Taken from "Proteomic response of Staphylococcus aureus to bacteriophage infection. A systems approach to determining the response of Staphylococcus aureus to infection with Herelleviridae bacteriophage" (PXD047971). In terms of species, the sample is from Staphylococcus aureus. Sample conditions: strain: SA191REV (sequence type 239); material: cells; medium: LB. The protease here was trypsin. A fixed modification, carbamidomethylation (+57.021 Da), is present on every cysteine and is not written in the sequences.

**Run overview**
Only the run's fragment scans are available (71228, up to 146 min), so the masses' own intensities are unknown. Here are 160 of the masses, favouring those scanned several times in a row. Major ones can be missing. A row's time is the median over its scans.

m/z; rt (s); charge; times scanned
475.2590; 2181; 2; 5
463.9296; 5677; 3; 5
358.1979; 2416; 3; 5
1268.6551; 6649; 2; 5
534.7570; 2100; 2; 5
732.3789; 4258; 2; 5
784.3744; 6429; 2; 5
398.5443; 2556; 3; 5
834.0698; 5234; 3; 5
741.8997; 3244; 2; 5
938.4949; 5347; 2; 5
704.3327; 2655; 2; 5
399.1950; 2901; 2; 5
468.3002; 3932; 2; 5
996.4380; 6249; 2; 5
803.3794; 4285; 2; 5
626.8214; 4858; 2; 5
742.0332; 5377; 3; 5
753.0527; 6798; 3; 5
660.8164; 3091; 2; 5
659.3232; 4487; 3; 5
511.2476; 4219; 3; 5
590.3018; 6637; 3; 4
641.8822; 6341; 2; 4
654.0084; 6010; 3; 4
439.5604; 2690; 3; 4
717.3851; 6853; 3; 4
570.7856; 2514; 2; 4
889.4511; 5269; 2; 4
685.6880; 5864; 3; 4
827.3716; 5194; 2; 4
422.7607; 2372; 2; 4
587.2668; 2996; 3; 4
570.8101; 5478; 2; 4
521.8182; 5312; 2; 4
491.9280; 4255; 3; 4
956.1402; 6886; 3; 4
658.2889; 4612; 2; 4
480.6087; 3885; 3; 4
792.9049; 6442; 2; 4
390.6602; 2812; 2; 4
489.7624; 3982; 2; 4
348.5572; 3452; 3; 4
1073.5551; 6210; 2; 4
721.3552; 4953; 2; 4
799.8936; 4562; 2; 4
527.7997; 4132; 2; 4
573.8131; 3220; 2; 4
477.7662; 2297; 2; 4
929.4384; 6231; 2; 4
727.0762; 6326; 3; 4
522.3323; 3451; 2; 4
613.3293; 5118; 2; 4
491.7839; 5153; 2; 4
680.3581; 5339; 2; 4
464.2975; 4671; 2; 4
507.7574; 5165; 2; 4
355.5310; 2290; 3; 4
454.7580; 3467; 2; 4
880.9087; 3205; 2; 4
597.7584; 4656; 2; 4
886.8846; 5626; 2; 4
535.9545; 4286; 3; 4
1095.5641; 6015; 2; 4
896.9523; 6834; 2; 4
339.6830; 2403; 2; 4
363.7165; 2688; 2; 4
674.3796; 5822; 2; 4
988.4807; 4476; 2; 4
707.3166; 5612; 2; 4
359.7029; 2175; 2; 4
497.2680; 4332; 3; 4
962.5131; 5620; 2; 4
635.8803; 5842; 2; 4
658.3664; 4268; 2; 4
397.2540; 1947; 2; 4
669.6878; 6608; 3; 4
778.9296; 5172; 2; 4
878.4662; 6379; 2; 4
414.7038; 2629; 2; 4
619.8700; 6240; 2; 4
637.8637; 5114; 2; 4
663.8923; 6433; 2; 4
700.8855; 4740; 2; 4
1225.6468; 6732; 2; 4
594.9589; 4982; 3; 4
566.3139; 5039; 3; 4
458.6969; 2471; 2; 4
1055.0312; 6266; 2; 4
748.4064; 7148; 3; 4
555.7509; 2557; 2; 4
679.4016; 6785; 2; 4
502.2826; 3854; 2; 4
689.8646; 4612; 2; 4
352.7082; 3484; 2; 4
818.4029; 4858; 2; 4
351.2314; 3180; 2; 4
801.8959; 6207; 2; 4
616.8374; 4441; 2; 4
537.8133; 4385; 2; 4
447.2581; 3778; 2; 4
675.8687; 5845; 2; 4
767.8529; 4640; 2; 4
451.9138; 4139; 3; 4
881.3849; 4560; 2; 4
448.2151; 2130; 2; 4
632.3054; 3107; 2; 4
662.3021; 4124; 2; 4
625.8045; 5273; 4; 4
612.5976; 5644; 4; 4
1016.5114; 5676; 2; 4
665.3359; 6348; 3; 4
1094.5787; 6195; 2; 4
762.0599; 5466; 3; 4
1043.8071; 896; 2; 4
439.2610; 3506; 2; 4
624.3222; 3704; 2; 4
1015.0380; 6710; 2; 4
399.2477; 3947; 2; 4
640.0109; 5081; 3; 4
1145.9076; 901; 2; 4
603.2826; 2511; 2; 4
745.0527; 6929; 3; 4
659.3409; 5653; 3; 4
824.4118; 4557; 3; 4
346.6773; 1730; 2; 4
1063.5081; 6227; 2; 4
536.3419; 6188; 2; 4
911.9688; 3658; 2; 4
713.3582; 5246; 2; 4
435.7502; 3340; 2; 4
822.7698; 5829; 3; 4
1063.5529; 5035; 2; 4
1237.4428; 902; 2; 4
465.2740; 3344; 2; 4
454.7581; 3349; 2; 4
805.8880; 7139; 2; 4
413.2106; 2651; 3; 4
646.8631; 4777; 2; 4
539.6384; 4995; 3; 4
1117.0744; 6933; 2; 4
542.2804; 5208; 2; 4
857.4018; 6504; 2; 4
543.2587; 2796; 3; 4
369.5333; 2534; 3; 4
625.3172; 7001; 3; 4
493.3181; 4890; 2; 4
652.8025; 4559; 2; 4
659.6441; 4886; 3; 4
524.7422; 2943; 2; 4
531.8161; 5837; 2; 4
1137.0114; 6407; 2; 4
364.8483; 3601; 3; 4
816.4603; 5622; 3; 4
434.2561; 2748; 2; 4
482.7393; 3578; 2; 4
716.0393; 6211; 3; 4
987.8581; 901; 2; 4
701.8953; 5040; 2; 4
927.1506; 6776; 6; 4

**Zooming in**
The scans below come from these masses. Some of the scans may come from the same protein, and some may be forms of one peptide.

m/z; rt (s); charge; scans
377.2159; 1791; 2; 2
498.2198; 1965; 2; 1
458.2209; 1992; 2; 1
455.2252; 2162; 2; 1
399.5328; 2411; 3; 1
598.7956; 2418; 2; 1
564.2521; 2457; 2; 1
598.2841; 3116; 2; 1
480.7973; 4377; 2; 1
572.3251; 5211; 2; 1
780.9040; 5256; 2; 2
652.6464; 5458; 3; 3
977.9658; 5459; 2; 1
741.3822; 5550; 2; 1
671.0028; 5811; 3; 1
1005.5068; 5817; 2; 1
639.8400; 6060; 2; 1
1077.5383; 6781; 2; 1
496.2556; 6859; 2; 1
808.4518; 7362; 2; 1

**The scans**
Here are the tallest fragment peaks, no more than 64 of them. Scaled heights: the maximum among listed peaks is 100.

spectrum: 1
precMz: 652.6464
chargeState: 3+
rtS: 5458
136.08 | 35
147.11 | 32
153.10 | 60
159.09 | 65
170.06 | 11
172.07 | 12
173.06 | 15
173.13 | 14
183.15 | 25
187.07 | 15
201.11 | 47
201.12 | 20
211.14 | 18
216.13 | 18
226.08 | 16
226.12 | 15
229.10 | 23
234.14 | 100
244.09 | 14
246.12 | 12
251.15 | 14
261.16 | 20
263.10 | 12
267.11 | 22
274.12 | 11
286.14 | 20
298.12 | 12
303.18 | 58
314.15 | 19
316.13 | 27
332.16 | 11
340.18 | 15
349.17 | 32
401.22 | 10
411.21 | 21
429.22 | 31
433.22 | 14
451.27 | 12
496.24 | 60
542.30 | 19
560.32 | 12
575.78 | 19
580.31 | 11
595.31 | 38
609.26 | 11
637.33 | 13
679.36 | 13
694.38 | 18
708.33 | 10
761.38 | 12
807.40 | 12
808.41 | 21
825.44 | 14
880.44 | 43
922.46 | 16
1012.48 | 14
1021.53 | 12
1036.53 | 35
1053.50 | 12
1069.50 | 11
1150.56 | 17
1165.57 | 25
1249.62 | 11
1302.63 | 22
Potential peptides:
1. ENLYYFINHEITDQR at M+1, probability 0.30
Peaks accounted for: 303.18 y2, 761.38 y6, 1012.48 y8, 244.09 b2, 880.44 y7-H2O, 226.08 b2-H2O, 136.08 imm Y

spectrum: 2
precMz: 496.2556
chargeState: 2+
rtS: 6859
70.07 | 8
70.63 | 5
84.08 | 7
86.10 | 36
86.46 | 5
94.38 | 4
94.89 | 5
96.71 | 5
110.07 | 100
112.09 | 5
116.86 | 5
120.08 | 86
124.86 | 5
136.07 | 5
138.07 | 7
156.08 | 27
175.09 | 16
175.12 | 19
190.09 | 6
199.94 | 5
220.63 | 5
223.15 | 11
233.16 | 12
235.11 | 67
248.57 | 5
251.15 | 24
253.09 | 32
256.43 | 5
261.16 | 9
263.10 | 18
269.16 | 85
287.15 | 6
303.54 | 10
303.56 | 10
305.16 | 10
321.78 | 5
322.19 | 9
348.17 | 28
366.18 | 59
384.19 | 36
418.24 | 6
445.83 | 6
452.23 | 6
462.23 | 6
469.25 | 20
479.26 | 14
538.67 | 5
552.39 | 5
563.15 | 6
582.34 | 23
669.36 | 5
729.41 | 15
Potential peptides:
1. DFFIFFR, probability 0.99
Peaks accounted for: 175.12 y1, 322.19 y2, 469.25 y3, 582.34 y4, 729.41 y5, 263.10 b2, 305.16 y2-NH3, 452.23 y3-NH3, 235.11 a2, 86.10 imm L/I, 112.09 imm R-NH3, 120.08 imm F

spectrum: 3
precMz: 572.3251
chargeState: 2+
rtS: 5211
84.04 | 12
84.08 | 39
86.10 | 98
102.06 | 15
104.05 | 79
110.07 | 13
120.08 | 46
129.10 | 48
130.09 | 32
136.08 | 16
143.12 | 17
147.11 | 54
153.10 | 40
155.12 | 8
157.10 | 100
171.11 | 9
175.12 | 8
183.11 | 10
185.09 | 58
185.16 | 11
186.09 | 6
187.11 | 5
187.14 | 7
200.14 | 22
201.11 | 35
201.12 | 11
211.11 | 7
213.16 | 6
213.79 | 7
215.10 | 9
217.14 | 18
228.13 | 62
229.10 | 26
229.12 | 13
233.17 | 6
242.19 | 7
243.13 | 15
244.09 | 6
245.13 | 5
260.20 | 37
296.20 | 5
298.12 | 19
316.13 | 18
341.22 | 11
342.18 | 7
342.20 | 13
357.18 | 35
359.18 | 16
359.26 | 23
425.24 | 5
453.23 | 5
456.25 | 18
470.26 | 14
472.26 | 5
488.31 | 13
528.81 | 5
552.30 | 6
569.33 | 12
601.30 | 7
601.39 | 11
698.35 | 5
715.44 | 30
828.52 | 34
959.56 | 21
Potential peptides:
1. SPMLNLEVLK, probability 0.99
Peaks accounted for: 147.11 y1, 260.20 y2, 359.26 y3, 488.31 y4, 601.39 y5, 715.44 y6, 828.52 y7, 959.56 y8, 528.81 y9 2+, 185.09 b2, 316.13 b3, 129.10 y1-H2O, 130.09 y1-NH3, 242.19 y2-H2O, 298.12 b3-H2O, 157.10 a2, 185.16 int. VL-CO, 200.14 int. LN-CO, 201.11 int. PM-CO, 201.12 int. EV-CO, 211.11 int. EV-H2O, 213.16 int. VL, 217.14 int. ML-CO, 228.13 int. LN, 229.10 int. PM, 229.12 int. EV, 243.13 int. LE, 245.13 int. ML, 341.22 int. LNL, 342.20 int. LEV, 357.18 int. NLE, 359.18 int. MLN, 456.25 int. NLEV, 470.26 int. LNLE, 472.26 int. MLNL, 698.35 int. PMLNLE, 84.04 imm E-H2O, 84.08 imm K-NH3, 86.10 imm L/I, 102.06 imm E, 104.05 imm M

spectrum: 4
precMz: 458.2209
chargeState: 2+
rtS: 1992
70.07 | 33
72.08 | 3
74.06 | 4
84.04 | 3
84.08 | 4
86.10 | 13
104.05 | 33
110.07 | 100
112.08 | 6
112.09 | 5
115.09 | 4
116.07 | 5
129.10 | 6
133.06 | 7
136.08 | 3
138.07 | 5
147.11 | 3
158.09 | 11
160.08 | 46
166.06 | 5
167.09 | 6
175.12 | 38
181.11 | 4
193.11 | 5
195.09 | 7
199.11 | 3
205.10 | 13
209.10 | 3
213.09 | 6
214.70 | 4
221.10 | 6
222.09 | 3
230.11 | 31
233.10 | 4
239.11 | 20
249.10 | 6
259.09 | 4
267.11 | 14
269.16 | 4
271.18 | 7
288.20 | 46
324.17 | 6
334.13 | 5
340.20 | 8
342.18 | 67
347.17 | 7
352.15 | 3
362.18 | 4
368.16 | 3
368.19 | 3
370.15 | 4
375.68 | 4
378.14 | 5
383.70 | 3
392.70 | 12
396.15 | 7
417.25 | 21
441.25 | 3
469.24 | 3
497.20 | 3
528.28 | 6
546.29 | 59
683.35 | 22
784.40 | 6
Potential peptides:
1. MTHEELR, probability 0.99
Peaks accounted for: 175.12 y1, 288.20 y2, 417.25 y3, 546.29 y4, 683.35 y5, 342.18 y5 2+, 784.40 y6, 392.70 y6 2+, 233.10 b2, 370.15 b3, 158.09 y1-NH3, 271.18 y2-NH3, 528.28 y4-H2O, 383.70 y6-H2O 2+, 352.15 b3-H2O, 205.10 a2, 221.10 int. TH-H2O, 239.11 int. TH, 249.10 int. HE-H2O, 259.09 int. EE, 267.11 int. HE, 368.16 int. THE, 378.14 int. HEE-H2O, 396.15 int. HEE, 497.20 int. THEE, 74.06 imm T, 84.04 imm E-H2O, 86.10 imm L/I, 104.05 imm M, 110.07 imm H, 112.09 imm R-NH3

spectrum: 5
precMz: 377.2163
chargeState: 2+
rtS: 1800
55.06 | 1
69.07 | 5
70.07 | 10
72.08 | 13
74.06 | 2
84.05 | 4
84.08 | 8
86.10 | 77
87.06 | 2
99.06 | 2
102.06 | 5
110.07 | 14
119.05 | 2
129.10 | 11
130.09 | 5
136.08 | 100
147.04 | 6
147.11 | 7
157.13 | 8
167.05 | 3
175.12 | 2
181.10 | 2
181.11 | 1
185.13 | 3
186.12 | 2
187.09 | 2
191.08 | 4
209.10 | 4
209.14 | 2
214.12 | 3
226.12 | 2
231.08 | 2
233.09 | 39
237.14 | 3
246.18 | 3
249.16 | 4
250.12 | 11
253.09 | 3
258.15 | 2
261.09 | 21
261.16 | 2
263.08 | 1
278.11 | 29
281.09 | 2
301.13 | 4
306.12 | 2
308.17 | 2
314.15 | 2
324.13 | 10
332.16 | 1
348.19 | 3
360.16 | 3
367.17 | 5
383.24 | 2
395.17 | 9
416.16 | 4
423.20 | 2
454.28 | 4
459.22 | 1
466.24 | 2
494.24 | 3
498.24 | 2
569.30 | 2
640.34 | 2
Potential peptides:
1. IADAHVK, probability 0.90
Peaks accounted for: 147.11 y1, 246.18 y2, 383.24 y3, 454.28 y4, 569.30 y5, 640.34 y6, 185.13 b2, 129.10 y1-H2O, 130.09 y1-NH3, 157.13 a2, 308.17 int. AHV, 324.13 int. DAH, 395.17 int. ADAH, 423.20 int. DAHV, 72.08 imm V, 84.08 imm K-NH3, 86.10 imm L/I, 110.07 imm H

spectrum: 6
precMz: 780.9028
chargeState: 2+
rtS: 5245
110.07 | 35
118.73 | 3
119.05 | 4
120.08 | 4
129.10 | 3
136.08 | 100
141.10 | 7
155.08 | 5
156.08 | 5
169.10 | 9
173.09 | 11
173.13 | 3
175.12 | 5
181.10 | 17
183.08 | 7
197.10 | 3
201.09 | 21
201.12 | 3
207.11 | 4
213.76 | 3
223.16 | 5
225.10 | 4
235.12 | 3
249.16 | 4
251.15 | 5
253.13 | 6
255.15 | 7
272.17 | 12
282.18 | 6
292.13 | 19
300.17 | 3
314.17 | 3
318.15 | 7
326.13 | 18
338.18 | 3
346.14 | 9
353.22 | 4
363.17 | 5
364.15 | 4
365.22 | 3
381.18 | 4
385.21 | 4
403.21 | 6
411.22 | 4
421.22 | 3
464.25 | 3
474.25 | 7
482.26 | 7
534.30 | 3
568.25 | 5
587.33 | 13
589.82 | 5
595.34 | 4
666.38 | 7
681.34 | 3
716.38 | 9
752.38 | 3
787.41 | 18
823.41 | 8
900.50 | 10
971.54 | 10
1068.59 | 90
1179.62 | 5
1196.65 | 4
Potential peptides: unknown

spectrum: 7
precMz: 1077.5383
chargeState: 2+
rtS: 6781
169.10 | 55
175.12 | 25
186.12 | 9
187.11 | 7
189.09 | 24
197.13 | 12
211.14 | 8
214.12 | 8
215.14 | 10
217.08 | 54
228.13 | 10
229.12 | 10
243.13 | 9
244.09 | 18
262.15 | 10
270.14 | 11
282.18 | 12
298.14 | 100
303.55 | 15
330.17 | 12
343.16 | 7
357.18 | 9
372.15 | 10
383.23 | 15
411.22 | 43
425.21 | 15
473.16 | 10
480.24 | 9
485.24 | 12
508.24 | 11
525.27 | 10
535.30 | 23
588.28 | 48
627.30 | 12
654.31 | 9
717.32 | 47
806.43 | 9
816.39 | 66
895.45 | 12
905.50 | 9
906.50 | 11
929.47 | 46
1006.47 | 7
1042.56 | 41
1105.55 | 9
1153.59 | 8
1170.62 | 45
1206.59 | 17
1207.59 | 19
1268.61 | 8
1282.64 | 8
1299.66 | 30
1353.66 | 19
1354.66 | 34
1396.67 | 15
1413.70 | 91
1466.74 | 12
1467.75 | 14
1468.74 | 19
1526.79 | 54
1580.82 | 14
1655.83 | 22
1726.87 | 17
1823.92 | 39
Potential peptides: no confident match

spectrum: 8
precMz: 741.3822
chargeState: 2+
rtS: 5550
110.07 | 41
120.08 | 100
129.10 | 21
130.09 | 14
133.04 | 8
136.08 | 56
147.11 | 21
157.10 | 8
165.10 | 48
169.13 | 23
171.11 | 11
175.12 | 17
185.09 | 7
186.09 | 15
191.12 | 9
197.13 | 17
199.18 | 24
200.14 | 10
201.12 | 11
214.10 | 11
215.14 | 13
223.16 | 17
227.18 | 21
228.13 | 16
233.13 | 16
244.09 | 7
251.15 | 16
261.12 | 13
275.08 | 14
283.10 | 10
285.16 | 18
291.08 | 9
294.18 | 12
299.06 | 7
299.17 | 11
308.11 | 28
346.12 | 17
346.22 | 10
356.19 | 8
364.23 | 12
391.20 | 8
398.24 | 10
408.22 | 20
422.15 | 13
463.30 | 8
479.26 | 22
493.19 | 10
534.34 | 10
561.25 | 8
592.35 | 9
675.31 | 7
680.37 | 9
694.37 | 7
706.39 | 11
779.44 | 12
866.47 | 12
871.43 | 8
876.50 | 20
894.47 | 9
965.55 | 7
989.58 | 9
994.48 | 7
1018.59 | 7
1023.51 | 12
Potential peptides:
1. FCNALGINIANFK, probability 0.99
Peaks accounted for: 147.11 y1, 294.18 y2, 408.22 y3, 479.26 y4, 592.35 y5, 706.39 y6, 876.50 y8, 989.58 y9, 308.11 b2, 422.15 b3, 493.19 b4, 129.10 y1-H2O, 130.09 y1-NH3, 391.20 y3-NH3, 285.16 int. GIN, 299.17 int. NAL, 346.12 int. CNA, 356.19 int. NALG, 398.24 int. LGIN, 120.08 imm F, 133.04 imm C(cam)
Probably co-isolated: HIIVACEGNPYVPVHFDASV (3+), giving 251.15 b2, 364.23 b3, 463.30 b4, 534.34 b5, 675.31 y6, 694.37 b6, 871.43 y8, 994.48 b9

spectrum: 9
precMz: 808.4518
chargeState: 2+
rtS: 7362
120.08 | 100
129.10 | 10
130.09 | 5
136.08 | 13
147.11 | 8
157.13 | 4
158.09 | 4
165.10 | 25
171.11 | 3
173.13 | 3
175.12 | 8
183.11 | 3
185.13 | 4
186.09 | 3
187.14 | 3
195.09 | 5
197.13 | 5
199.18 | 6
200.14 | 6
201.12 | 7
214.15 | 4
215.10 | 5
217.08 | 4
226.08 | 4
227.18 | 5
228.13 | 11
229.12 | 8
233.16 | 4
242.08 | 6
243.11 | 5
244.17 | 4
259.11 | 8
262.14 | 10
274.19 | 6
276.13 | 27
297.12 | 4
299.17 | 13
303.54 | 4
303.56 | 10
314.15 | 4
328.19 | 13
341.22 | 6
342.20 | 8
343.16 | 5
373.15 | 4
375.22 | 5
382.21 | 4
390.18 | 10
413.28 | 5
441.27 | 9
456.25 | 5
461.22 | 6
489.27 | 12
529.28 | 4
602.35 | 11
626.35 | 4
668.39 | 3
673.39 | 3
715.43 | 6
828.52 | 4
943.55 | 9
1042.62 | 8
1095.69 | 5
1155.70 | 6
Potential peptides:
1. FQNALVDIILNIDK, probability 0.90
Peaks accounted for: 147.11 y1, 262.14 y2, 375.22 y3, 489.27 y4, 602.35 y5, 715.43 y6, 828.52 y7, 943.55 y8, 1042.62 y9, 1155.70 y10, 276.13 b2, 390.18 b3, 461.22 b4, 129.10 y1-H2O, 130.09 y1-NH3, 259.11 b2-NH3, 373.15 b3-NH3, 157.13 int. AL-CO, 158.09 int. NA-CO, 185.13 int. AL, 186.09 int. NA, 199.18 int. II-CO, 200.14 int. LN-CO, 201.12 int. DI-CO, 215.10 int. VD, 227.18 int. II, 228.13 int. LN, 229.12 int. DI, 243.11 int. QN, 299.17 int. NAL, 314.15 int. QNA, 328.19 int. LVD, 341.22 int. ILN, 342.20 int. DII, 343.16 int. NID, 441.27 int. LVDI, 456.25 int. LNID, 120.08 imm F

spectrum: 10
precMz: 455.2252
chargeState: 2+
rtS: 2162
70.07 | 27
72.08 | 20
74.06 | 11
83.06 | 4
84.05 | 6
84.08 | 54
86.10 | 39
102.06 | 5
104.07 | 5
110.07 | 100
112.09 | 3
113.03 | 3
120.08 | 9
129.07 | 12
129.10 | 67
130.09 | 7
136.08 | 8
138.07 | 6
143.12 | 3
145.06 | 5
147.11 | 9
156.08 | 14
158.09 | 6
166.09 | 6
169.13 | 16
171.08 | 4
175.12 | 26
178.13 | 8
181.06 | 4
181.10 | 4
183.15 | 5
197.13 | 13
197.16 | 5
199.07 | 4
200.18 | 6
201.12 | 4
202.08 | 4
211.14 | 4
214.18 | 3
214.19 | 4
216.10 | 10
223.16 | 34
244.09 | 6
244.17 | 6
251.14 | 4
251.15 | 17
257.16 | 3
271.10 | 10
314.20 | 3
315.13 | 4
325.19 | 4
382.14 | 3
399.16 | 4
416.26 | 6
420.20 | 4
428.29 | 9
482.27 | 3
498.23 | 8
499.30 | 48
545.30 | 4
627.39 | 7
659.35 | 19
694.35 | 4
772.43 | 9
Potential peptides:
1. TNPVVQDH, probability 0.75
Peaks accounted for: 156.08 y1, 271.10 y2, 399.16 y3, 498.23 y4, 694.35 y6, 216.10 b2, 138.07 y1-H2O, 382.14 y3-NH3, 199.07 b2-NH3, 74.06 a1, 70.07 imm P, 72.08 imm V, 84.05 imm Q-NH3, 110.07 imm H

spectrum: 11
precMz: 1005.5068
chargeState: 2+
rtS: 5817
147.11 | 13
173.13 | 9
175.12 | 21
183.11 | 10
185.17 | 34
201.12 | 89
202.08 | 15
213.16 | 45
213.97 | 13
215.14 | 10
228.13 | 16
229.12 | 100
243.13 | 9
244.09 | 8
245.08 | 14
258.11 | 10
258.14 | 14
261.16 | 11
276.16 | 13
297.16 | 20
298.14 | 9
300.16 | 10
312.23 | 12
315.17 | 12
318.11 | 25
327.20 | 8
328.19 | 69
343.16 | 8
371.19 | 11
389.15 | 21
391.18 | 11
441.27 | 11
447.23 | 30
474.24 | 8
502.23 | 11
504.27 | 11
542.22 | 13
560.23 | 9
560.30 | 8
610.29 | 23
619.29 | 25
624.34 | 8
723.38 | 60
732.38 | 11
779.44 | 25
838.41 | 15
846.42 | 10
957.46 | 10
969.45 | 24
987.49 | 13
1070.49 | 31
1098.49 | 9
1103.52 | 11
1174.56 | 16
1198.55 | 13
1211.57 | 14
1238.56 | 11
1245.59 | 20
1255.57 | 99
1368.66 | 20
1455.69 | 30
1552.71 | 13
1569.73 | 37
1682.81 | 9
Potential peptides:
1. DIVINSIGQTMDLYGTNR, probability 0.99
Peaks accounted for: 175.12 y1, 447.23 y4, 610.29 y5, 723.38 y6, 838.41 y7, 969.45 y8, 1070.49 y9, 1198.55 y10, 1255.57 y11, 1368.66 y12, 1455.69 y13, 1569.73 y14, 1682.81 y15, 229.12 b2, 328.19 b3, 441.27 b4, 1238.56 y11-NH3, 1552.71 y14-NH3, 624.34 b6-H2O, 201.12 a2, 185.17 int. IV-CO, 202.08 int. NS, 213.16 int. IV, 228.13 int. IN, 258.14 int. SIG, 297.16 int. INS-H2O, 315.17 int. INS, 327.20 int. VIN
Probably co-isolated: MADAILEGQQGVSDEEVAAEQNIDLDEK (3+), giving 147.11 y1, 276.16 y2, 318.11 b3, 389.15 b4, 391.18 y3, 502.23 b5, 504.27 y4, 619.29 y5, 732.38 y6, 846.42 y7, 1103.52 y9, 1174.56 y10, 1245.59 y11

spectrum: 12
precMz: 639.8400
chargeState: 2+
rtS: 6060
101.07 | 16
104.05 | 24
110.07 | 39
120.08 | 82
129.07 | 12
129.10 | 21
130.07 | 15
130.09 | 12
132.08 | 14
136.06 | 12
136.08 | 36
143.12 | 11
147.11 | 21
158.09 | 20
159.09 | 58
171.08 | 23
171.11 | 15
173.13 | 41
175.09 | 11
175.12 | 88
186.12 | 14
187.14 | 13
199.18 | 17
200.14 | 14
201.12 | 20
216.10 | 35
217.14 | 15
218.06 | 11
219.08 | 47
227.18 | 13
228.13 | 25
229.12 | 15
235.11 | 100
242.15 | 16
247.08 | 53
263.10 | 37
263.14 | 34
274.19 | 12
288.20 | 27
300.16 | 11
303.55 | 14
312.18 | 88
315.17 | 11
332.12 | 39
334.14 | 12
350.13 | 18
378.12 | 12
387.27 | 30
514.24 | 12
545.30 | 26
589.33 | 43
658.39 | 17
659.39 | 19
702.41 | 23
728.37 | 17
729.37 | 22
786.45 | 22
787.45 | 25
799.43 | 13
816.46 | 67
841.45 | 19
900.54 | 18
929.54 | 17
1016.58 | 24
Potential peptides:
1. DFSINISDIVR, probability 0.99
Peaks accounted for: 175.12 y1, 274.19 y2, 387.27 y3, 589.33 y5, 702.41 y6, 816.46 y7, 929.54 y8, 1016.58 y9, 263.10 b2, 350.13 b3, 158.09 y1-NH3, 799.43 y7-NH3, 332.12 b3-H2O, 235.11 a2, 315.17 int. SIN, 120.08 imm F

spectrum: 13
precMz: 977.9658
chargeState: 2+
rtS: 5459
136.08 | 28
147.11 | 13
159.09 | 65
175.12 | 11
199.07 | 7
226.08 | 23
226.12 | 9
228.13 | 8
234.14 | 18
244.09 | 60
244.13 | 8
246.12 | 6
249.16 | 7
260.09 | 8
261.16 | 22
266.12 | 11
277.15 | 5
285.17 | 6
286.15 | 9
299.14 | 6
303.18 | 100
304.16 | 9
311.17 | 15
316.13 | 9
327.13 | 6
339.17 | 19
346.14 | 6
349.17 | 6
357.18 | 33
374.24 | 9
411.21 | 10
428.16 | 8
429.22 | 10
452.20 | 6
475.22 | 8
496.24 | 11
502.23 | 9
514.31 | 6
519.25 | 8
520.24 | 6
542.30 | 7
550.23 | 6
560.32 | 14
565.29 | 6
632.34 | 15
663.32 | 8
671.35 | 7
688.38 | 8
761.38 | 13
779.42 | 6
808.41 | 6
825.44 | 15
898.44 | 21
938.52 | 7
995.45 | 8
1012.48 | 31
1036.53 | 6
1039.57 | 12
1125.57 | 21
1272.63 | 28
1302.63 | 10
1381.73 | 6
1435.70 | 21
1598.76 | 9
Potential peptides:
1. ENLYYFINHEITDQR, probability 0.99
Peaks accounted for: 175.12 y1, 303.18 y2, 519.25 y4, 632.34 y5, 761.38 y6, 898.44 y7, 1012.48 y8, 1125.57 y9, 1272.63 y10, 1435.70 y11, 1598.76 y12, 244.09 b2, 357.18 b3, 520.24 b4, 285.17 y2-H2O, 286.15 y2-NH3, 995.45 y8-NH3, 226.08 b2-H2O, 339.17 b3-H2O, 502.23 b4-H2O, 228.13 int. NL, 249.16 int. LY-CO, 277.15 int. LY, 299.14 int. YY-CO, 327.13 int. YY, 136.08 imm Y

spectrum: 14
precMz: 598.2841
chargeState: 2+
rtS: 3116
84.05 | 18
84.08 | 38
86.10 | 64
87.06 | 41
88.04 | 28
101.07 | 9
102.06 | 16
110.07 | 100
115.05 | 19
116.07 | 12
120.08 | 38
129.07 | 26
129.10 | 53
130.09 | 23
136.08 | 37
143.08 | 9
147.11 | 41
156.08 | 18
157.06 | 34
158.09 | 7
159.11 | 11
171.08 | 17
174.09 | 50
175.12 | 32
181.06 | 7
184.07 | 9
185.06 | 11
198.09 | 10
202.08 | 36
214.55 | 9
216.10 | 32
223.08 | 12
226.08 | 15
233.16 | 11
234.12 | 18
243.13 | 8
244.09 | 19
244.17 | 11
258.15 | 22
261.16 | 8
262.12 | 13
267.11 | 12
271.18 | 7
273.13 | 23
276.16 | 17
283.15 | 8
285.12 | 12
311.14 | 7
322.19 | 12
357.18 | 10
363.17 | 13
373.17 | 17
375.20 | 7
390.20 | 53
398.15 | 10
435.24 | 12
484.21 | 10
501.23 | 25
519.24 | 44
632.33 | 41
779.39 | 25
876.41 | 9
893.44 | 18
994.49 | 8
Potential peptides:
1. NSTNFLENEK, probability 0.99
Peaks accounted for: 147.11 y1, 276.16 y2, 390.20 y3, 519.24 y4, 632.33 y5, 779.39 y6, 893.44 y7, 994.49 y8, 202.08 b2, 129.10 y1-H2O, 130.09 y1-NH3, 258.15 y2-H2O, 373.17 y3-NH3, 501.23 y4-H2O, 876.41 y7-NH3, 184.07 b2-H2O, 185.06 b2-NH3, 285.12 b3-H2O, 87.06 a1, 174.09 a2, 198.09 int. TN-H2O, 216.10 int. TN, 226.08 int. EN-H2O, 233.16 int. FL-CO, 234.12 int. NF-CO, 243.13 int. LE, 244.09 int. EN, 261.16 int. FL, 262.12 int. NF, 357.18 int. LEN, 363.17 int. TNF, 375.20 int. NFL, 84.05 imm E-H2O, 84.08 imm K-NH3, 86.10 imm L/I, 102.06 imm E, 120.08 imm F

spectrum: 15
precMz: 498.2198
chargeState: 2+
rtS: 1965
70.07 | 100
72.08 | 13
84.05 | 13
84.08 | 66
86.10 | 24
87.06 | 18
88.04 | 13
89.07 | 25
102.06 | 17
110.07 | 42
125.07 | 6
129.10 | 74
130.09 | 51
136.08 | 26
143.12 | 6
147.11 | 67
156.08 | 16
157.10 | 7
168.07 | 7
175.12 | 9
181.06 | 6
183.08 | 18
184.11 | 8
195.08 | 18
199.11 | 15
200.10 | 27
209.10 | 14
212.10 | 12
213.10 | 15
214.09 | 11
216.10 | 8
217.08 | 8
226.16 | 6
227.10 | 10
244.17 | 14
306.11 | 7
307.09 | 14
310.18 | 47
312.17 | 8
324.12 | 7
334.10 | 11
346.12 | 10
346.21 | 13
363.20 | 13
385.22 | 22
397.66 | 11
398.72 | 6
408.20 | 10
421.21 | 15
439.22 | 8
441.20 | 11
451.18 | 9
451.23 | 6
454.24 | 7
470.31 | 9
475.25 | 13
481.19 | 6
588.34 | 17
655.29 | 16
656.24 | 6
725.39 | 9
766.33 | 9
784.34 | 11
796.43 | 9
Potential peptides:
1. NPESEEYK, probability 0.99
Peaks accounted for: 147.11 y1, 310.18 y2, 439.22 y3, 655.29 y5, 784.34 y6, 441.20 y7 2+, 212.10 b2, 129.10 y1-H2O, 130.09 y1-NH3, 421.21 y3-H2O, 766.33 y6-H2O, 195.08 b2-NH3, 324.12 b3-NH3, 87.06 a1, 184.11 a2, 346.12 int. ESE, 70.07 imm P, 84.05 imm E-H2O, 84.08 imm K-NH3, 102.06 imm E, 136.08 imm Y
Probably co-isolated: AQAHIEAGAK (2+), giving 200.10 b2, 346.21 y4, 408.20 b4, 475.25 y5, 588.34 y6, 725.39 y7, 796.43 y8

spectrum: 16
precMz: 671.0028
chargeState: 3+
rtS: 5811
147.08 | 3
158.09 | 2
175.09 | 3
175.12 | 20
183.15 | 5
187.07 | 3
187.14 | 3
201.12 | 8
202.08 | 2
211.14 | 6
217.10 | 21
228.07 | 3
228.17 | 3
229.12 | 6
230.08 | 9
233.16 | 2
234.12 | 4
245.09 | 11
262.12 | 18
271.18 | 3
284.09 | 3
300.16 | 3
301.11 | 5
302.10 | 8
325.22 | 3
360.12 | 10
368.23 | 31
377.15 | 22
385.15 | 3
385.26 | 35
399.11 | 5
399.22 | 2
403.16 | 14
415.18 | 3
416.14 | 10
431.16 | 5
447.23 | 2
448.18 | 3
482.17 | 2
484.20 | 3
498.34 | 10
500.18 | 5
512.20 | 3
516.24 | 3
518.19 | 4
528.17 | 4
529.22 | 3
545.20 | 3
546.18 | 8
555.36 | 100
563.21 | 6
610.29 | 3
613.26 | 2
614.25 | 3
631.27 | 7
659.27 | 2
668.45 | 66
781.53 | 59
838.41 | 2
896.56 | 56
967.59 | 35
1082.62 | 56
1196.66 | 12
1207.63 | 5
Potential peptides:
1. DIVINSIGQTMDLYGTNR at M+1, probability 0.30
Peaks accounted for: 175.12 y1, 447.23 y4, 610.29 y5, 838.41 y7, 229.12 b2, 158.09 y1-NH3, 201.12 a2

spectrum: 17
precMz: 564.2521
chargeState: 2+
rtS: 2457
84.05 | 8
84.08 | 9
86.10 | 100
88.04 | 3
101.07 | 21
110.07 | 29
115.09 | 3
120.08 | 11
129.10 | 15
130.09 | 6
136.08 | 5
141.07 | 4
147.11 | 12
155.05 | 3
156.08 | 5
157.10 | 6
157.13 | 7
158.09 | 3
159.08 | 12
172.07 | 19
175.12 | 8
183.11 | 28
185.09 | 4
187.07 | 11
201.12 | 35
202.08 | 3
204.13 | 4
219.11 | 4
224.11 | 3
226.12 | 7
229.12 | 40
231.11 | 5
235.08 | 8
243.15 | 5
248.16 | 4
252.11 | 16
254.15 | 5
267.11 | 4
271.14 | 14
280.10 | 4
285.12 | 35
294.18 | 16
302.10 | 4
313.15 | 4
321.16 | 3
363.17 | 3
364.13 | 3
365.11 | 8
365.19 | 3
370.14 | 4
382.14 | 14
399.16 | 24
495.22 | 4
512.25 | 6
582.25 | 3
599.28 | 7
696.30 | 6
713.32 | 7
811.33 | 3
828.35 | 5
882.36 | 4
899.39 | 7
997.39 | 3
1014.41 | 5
Potential peptides:
1. LDADNSINHE, probability 0.65
2. IDADNSINHE, probability 0.35
Peaks accounted for, taking the likeliest candidate: 285.12 y2, 399.16 y3, 512.25 y4, 599.28 y5, 713.32 y6, 828.35 y7, 899.39 y8, 1014.41 y9, 229.12 b2, 267.11 y2-H2O, 382.14 y3-NH3, 495.22 y4-NH3, 582.25 y5-NH3, 696.30 y6-NH3, 811.33 y7-NH3, 882.36 y8-NH3, 997.39 y9-NH3, 201.12 a2, 159.08 int. DA-CO, 187.07 int. DA, 202.08 int. NS, 224.11 int. NH-CO, 252.11 int. NH, 302.10 int. DAD, 365.19 int. INH, 84.05 imm E-H2O, 86.10 imm L/I, 88.04 imm D, 110.07 imm H

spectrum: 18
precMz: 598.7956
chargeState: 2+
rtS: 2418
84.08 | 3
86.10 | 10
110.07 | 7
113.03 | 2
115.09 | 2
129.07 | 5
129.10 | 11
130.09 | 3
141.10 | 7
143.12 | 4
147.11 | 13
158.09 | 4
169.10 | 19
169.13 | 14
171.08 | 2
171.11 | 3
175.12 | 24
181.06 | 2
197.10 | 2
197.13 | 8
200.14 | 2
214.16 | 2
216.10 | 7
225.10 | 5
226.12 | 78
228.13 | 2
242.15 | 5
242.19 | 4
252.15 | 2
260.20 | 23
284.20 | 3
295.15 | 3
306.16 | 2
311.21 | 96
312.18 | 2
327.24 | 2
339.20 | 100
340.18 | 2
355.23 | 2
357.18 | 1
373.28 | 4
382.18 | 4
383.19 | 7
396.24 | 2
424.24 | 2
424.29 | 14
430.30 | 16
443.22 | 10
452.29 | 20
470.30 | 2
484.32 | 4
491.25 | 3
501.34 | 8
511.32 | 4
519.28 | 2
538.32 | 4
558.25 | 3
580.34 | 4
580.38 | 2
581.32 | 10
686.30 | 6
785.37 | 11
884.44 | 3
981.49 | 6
Potential peptides:
1. TNPVVQDHMR, probability 0.90
Peaks accounted for: 175.12 y1, 306.16 y2, 443.22 y3, 558.25 y4, 686.30 y5, 785.37 y6, 884.44 y7, 981.49 y8, 491.25 y8 2+, 216.10 b2, 158.09 y1-NH3, 110.07 imm H

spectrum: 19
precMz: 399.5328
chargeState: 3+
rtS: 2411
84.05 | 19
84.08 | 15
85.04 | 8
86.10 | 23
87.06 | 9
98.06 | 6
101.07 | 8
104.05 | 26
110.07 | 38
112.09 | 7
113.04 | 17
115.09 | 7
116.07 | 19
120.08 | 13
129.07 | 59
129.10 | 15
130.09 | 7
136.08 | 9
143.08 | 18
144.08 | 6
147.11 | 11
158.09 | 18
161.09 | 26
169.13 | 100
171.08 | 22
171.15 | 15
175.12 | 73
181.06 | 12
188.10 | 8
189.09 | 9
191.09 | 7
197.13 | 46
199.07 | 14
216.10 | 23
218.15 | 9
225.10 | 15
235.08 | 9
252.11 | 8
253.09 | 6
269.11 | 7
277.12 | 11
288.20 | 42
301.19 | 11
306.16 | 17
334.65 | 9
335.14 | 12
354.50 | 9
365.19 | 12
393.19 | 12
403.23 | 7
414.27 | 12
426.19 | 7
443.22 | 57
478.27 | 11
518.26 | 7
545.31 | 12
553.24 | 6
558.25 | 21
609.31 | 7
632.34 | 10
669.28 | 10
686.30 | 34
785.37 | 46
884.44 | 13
The same neutral mass as scan 18, at another charge and at about the same time. Shared peaks include that scan's b2, y1, y2, y3, y4, y5, y6 and y7.
Potential peptides:
1. TNPVVQDHMR, probability 0.99
Peaks accounted for: 175.12 y1, 306.16 y2, 443.22 y3, 558.25 y4, 686.30 y5, 785.37 y6, 393.19 y6 2+, 884.44 y7, 216.10 b2, 158.09 y1-NH3, 426.19 y3-NH3, 669.28 y5-NH3, 334.65 y5-H2O 2+, 335.14 y5-NH3 2+, 199.07 b2-NH3, 188.10 a2, 84.05 imm Q-NH3, 87.06 imm N, 101.07 imm Q, 104.05 imm M, 110.07 imm H, 112.09 imm R-NH3

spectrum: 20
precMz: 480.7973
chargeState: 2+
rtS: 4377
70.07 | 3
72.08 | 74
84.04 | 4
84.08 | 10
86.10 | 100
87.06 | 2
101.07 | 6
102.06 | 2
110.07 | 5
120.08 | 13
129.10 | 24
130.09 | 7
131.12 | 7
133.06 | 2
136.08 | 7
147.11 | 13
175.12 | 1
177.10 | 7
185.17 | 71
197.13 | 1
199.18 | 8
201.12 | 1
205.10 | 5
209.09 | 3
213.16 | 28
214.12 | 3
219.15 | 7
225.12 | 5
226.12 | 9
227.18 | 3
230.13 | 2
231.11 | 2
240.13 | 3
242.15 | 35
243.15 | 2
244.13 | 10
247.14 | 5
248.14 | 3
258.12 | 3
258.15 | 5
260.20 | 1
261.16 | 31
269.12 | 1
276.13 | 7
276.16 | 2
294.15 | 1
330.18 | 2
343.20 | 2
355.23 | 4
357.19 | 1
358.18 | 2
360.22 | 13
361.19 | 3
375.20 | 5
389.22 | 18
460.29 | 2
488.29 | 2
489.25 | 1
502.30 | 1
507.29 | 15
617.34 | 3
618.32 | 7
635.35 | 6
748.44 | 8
Potential peptides:
1. VLLQFVNK, probability 0.99
Peaks accounted for: 147.11 y1, 261.16 y2, 360.22 y3, 507.29 y4, 635.35 y5, 748.44 y6, 213.16 b2, 129.10 y1-H2O, 130.09 y1-NH3, 243.15 y2-H2O, 244.13 y2-NH3, 343.20 y3-NH3, 618.32 y5-NH3, 185.17 a2, 199.18 int. LL-CO, 214.12 int. VN, 219.15 int. FV-CO, 227.18 int. LL, 242.15 int. LQ, 247.14 int. FV, 248.14 int. QF-CO, 276.13 int. QF, 355.23 int. LLQ, 361.19 int. FVN, 375.20 int. QFV, 389.22 int. LQF, 488.29 int. LQFV, 489.25 int. QFVN, 502.30 int. LLQF, 72.08 imm V, 84.04 imm Q-NH3, 84.08 imm K-NH3, 86.10 imm L/I, 87.06 imm N, 101.07 imm Q, 120.08 imm F

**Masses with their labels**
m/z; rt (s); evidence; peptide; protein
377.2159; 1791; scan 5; IADAHVK; ORF N029 (Q9KX84)
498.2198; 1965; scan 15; NPESEEYK; Quinolone resistance protein NorB (A0ABD6JFM9)
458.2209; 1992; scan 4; MTHEELR; Quinolone resistance protein NorB (A0ABD6JFM9)
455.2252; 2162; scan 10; TNPVVQDH (uncertain); Quinolone resistance protein NorB (A0ABD6JFM9), if the peptide is right
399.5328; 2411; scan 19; TNPVVQDHMR; Quinolone resistance protein NorB (A0ABD6JFM9)
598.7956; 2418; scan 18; TNPVVQDHMR; Quinolone resistance protein NorB (A0ABD6JFM9)
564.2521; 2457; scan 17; LDADNSINHE (I or L uncertain); Quinolone resistance protein NorB (A0ABD6JFM9)
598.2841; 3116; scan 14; NSTNFLENEK; ORF N029 (Q9KX84)
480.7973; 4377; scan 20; VLLQFVNK; Quinolone resistance protein NorB (A0ABD6JFM9)
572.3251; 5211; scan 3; SPMLNLEVLK; Quinolone resistance protein NorB (A0ABD6JFM9)
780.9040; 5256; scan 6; not assigned; -
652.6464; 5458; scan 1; ENLYYFINHEITDQR at M+1 (only a guess); ORF N029 (Q9KX84), if the peptide is right
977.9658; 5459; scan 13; ENLYYFINHEITDQR; ORF N029 (Q9KX84)
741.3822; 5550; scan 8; FCNALGINIANFK; ORF N029 (Q9KX84)
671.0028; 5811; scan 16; DIVINSIGQTMDLYGTNR at M+1 (only a guess); HTH-type transcriptional regulator (A0A8G2M979), if the peptide is right
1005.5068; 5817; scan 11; DIVINSIGQTMDLYGTNR; HTH-type transcriptional regulator (A0A8G2M979)
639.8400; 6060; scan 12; DFSINISDIVR; ORF N029 (Q9KX84)
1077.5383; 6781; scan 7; not assigned; -
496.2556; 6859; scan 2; DFFIFFR; HTH-type transcriptional regulator (A0A8G2M979)
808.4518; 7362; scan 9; FQNALVDIILNIDK; ORF N029 (Q9KX84)

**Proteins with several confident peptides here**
- Scans 2 and 11: 2 peptides of HTH-type transcriptional regulator (NCTC7972_02017, A0A8G2M979). These scans cover residues 16-33 and 95-101 of its 187 residues. Scan 16 may belong here too.
- Scans 3, 4, 15, 17, 18, 19 and 20: 6 peptides of Quinolone resistance protein NorB (GZ130_06075, A0ABD6JFM9). These scans cover residues 66-72, 111-118, 381-390, 562-571, 586-593 and 634-643 of its 643 residues. Scan 10 may belong here too.
- Scans 5, 8, 9, 12, 13 and 14: 6 peptides of ORF N029 (DQU50_10775, Q9KX84). These scans cover residues 11-24, 53-63, 111-123, 169-183 and 246-262 of its 348 residues. Scan 1 may belong here too.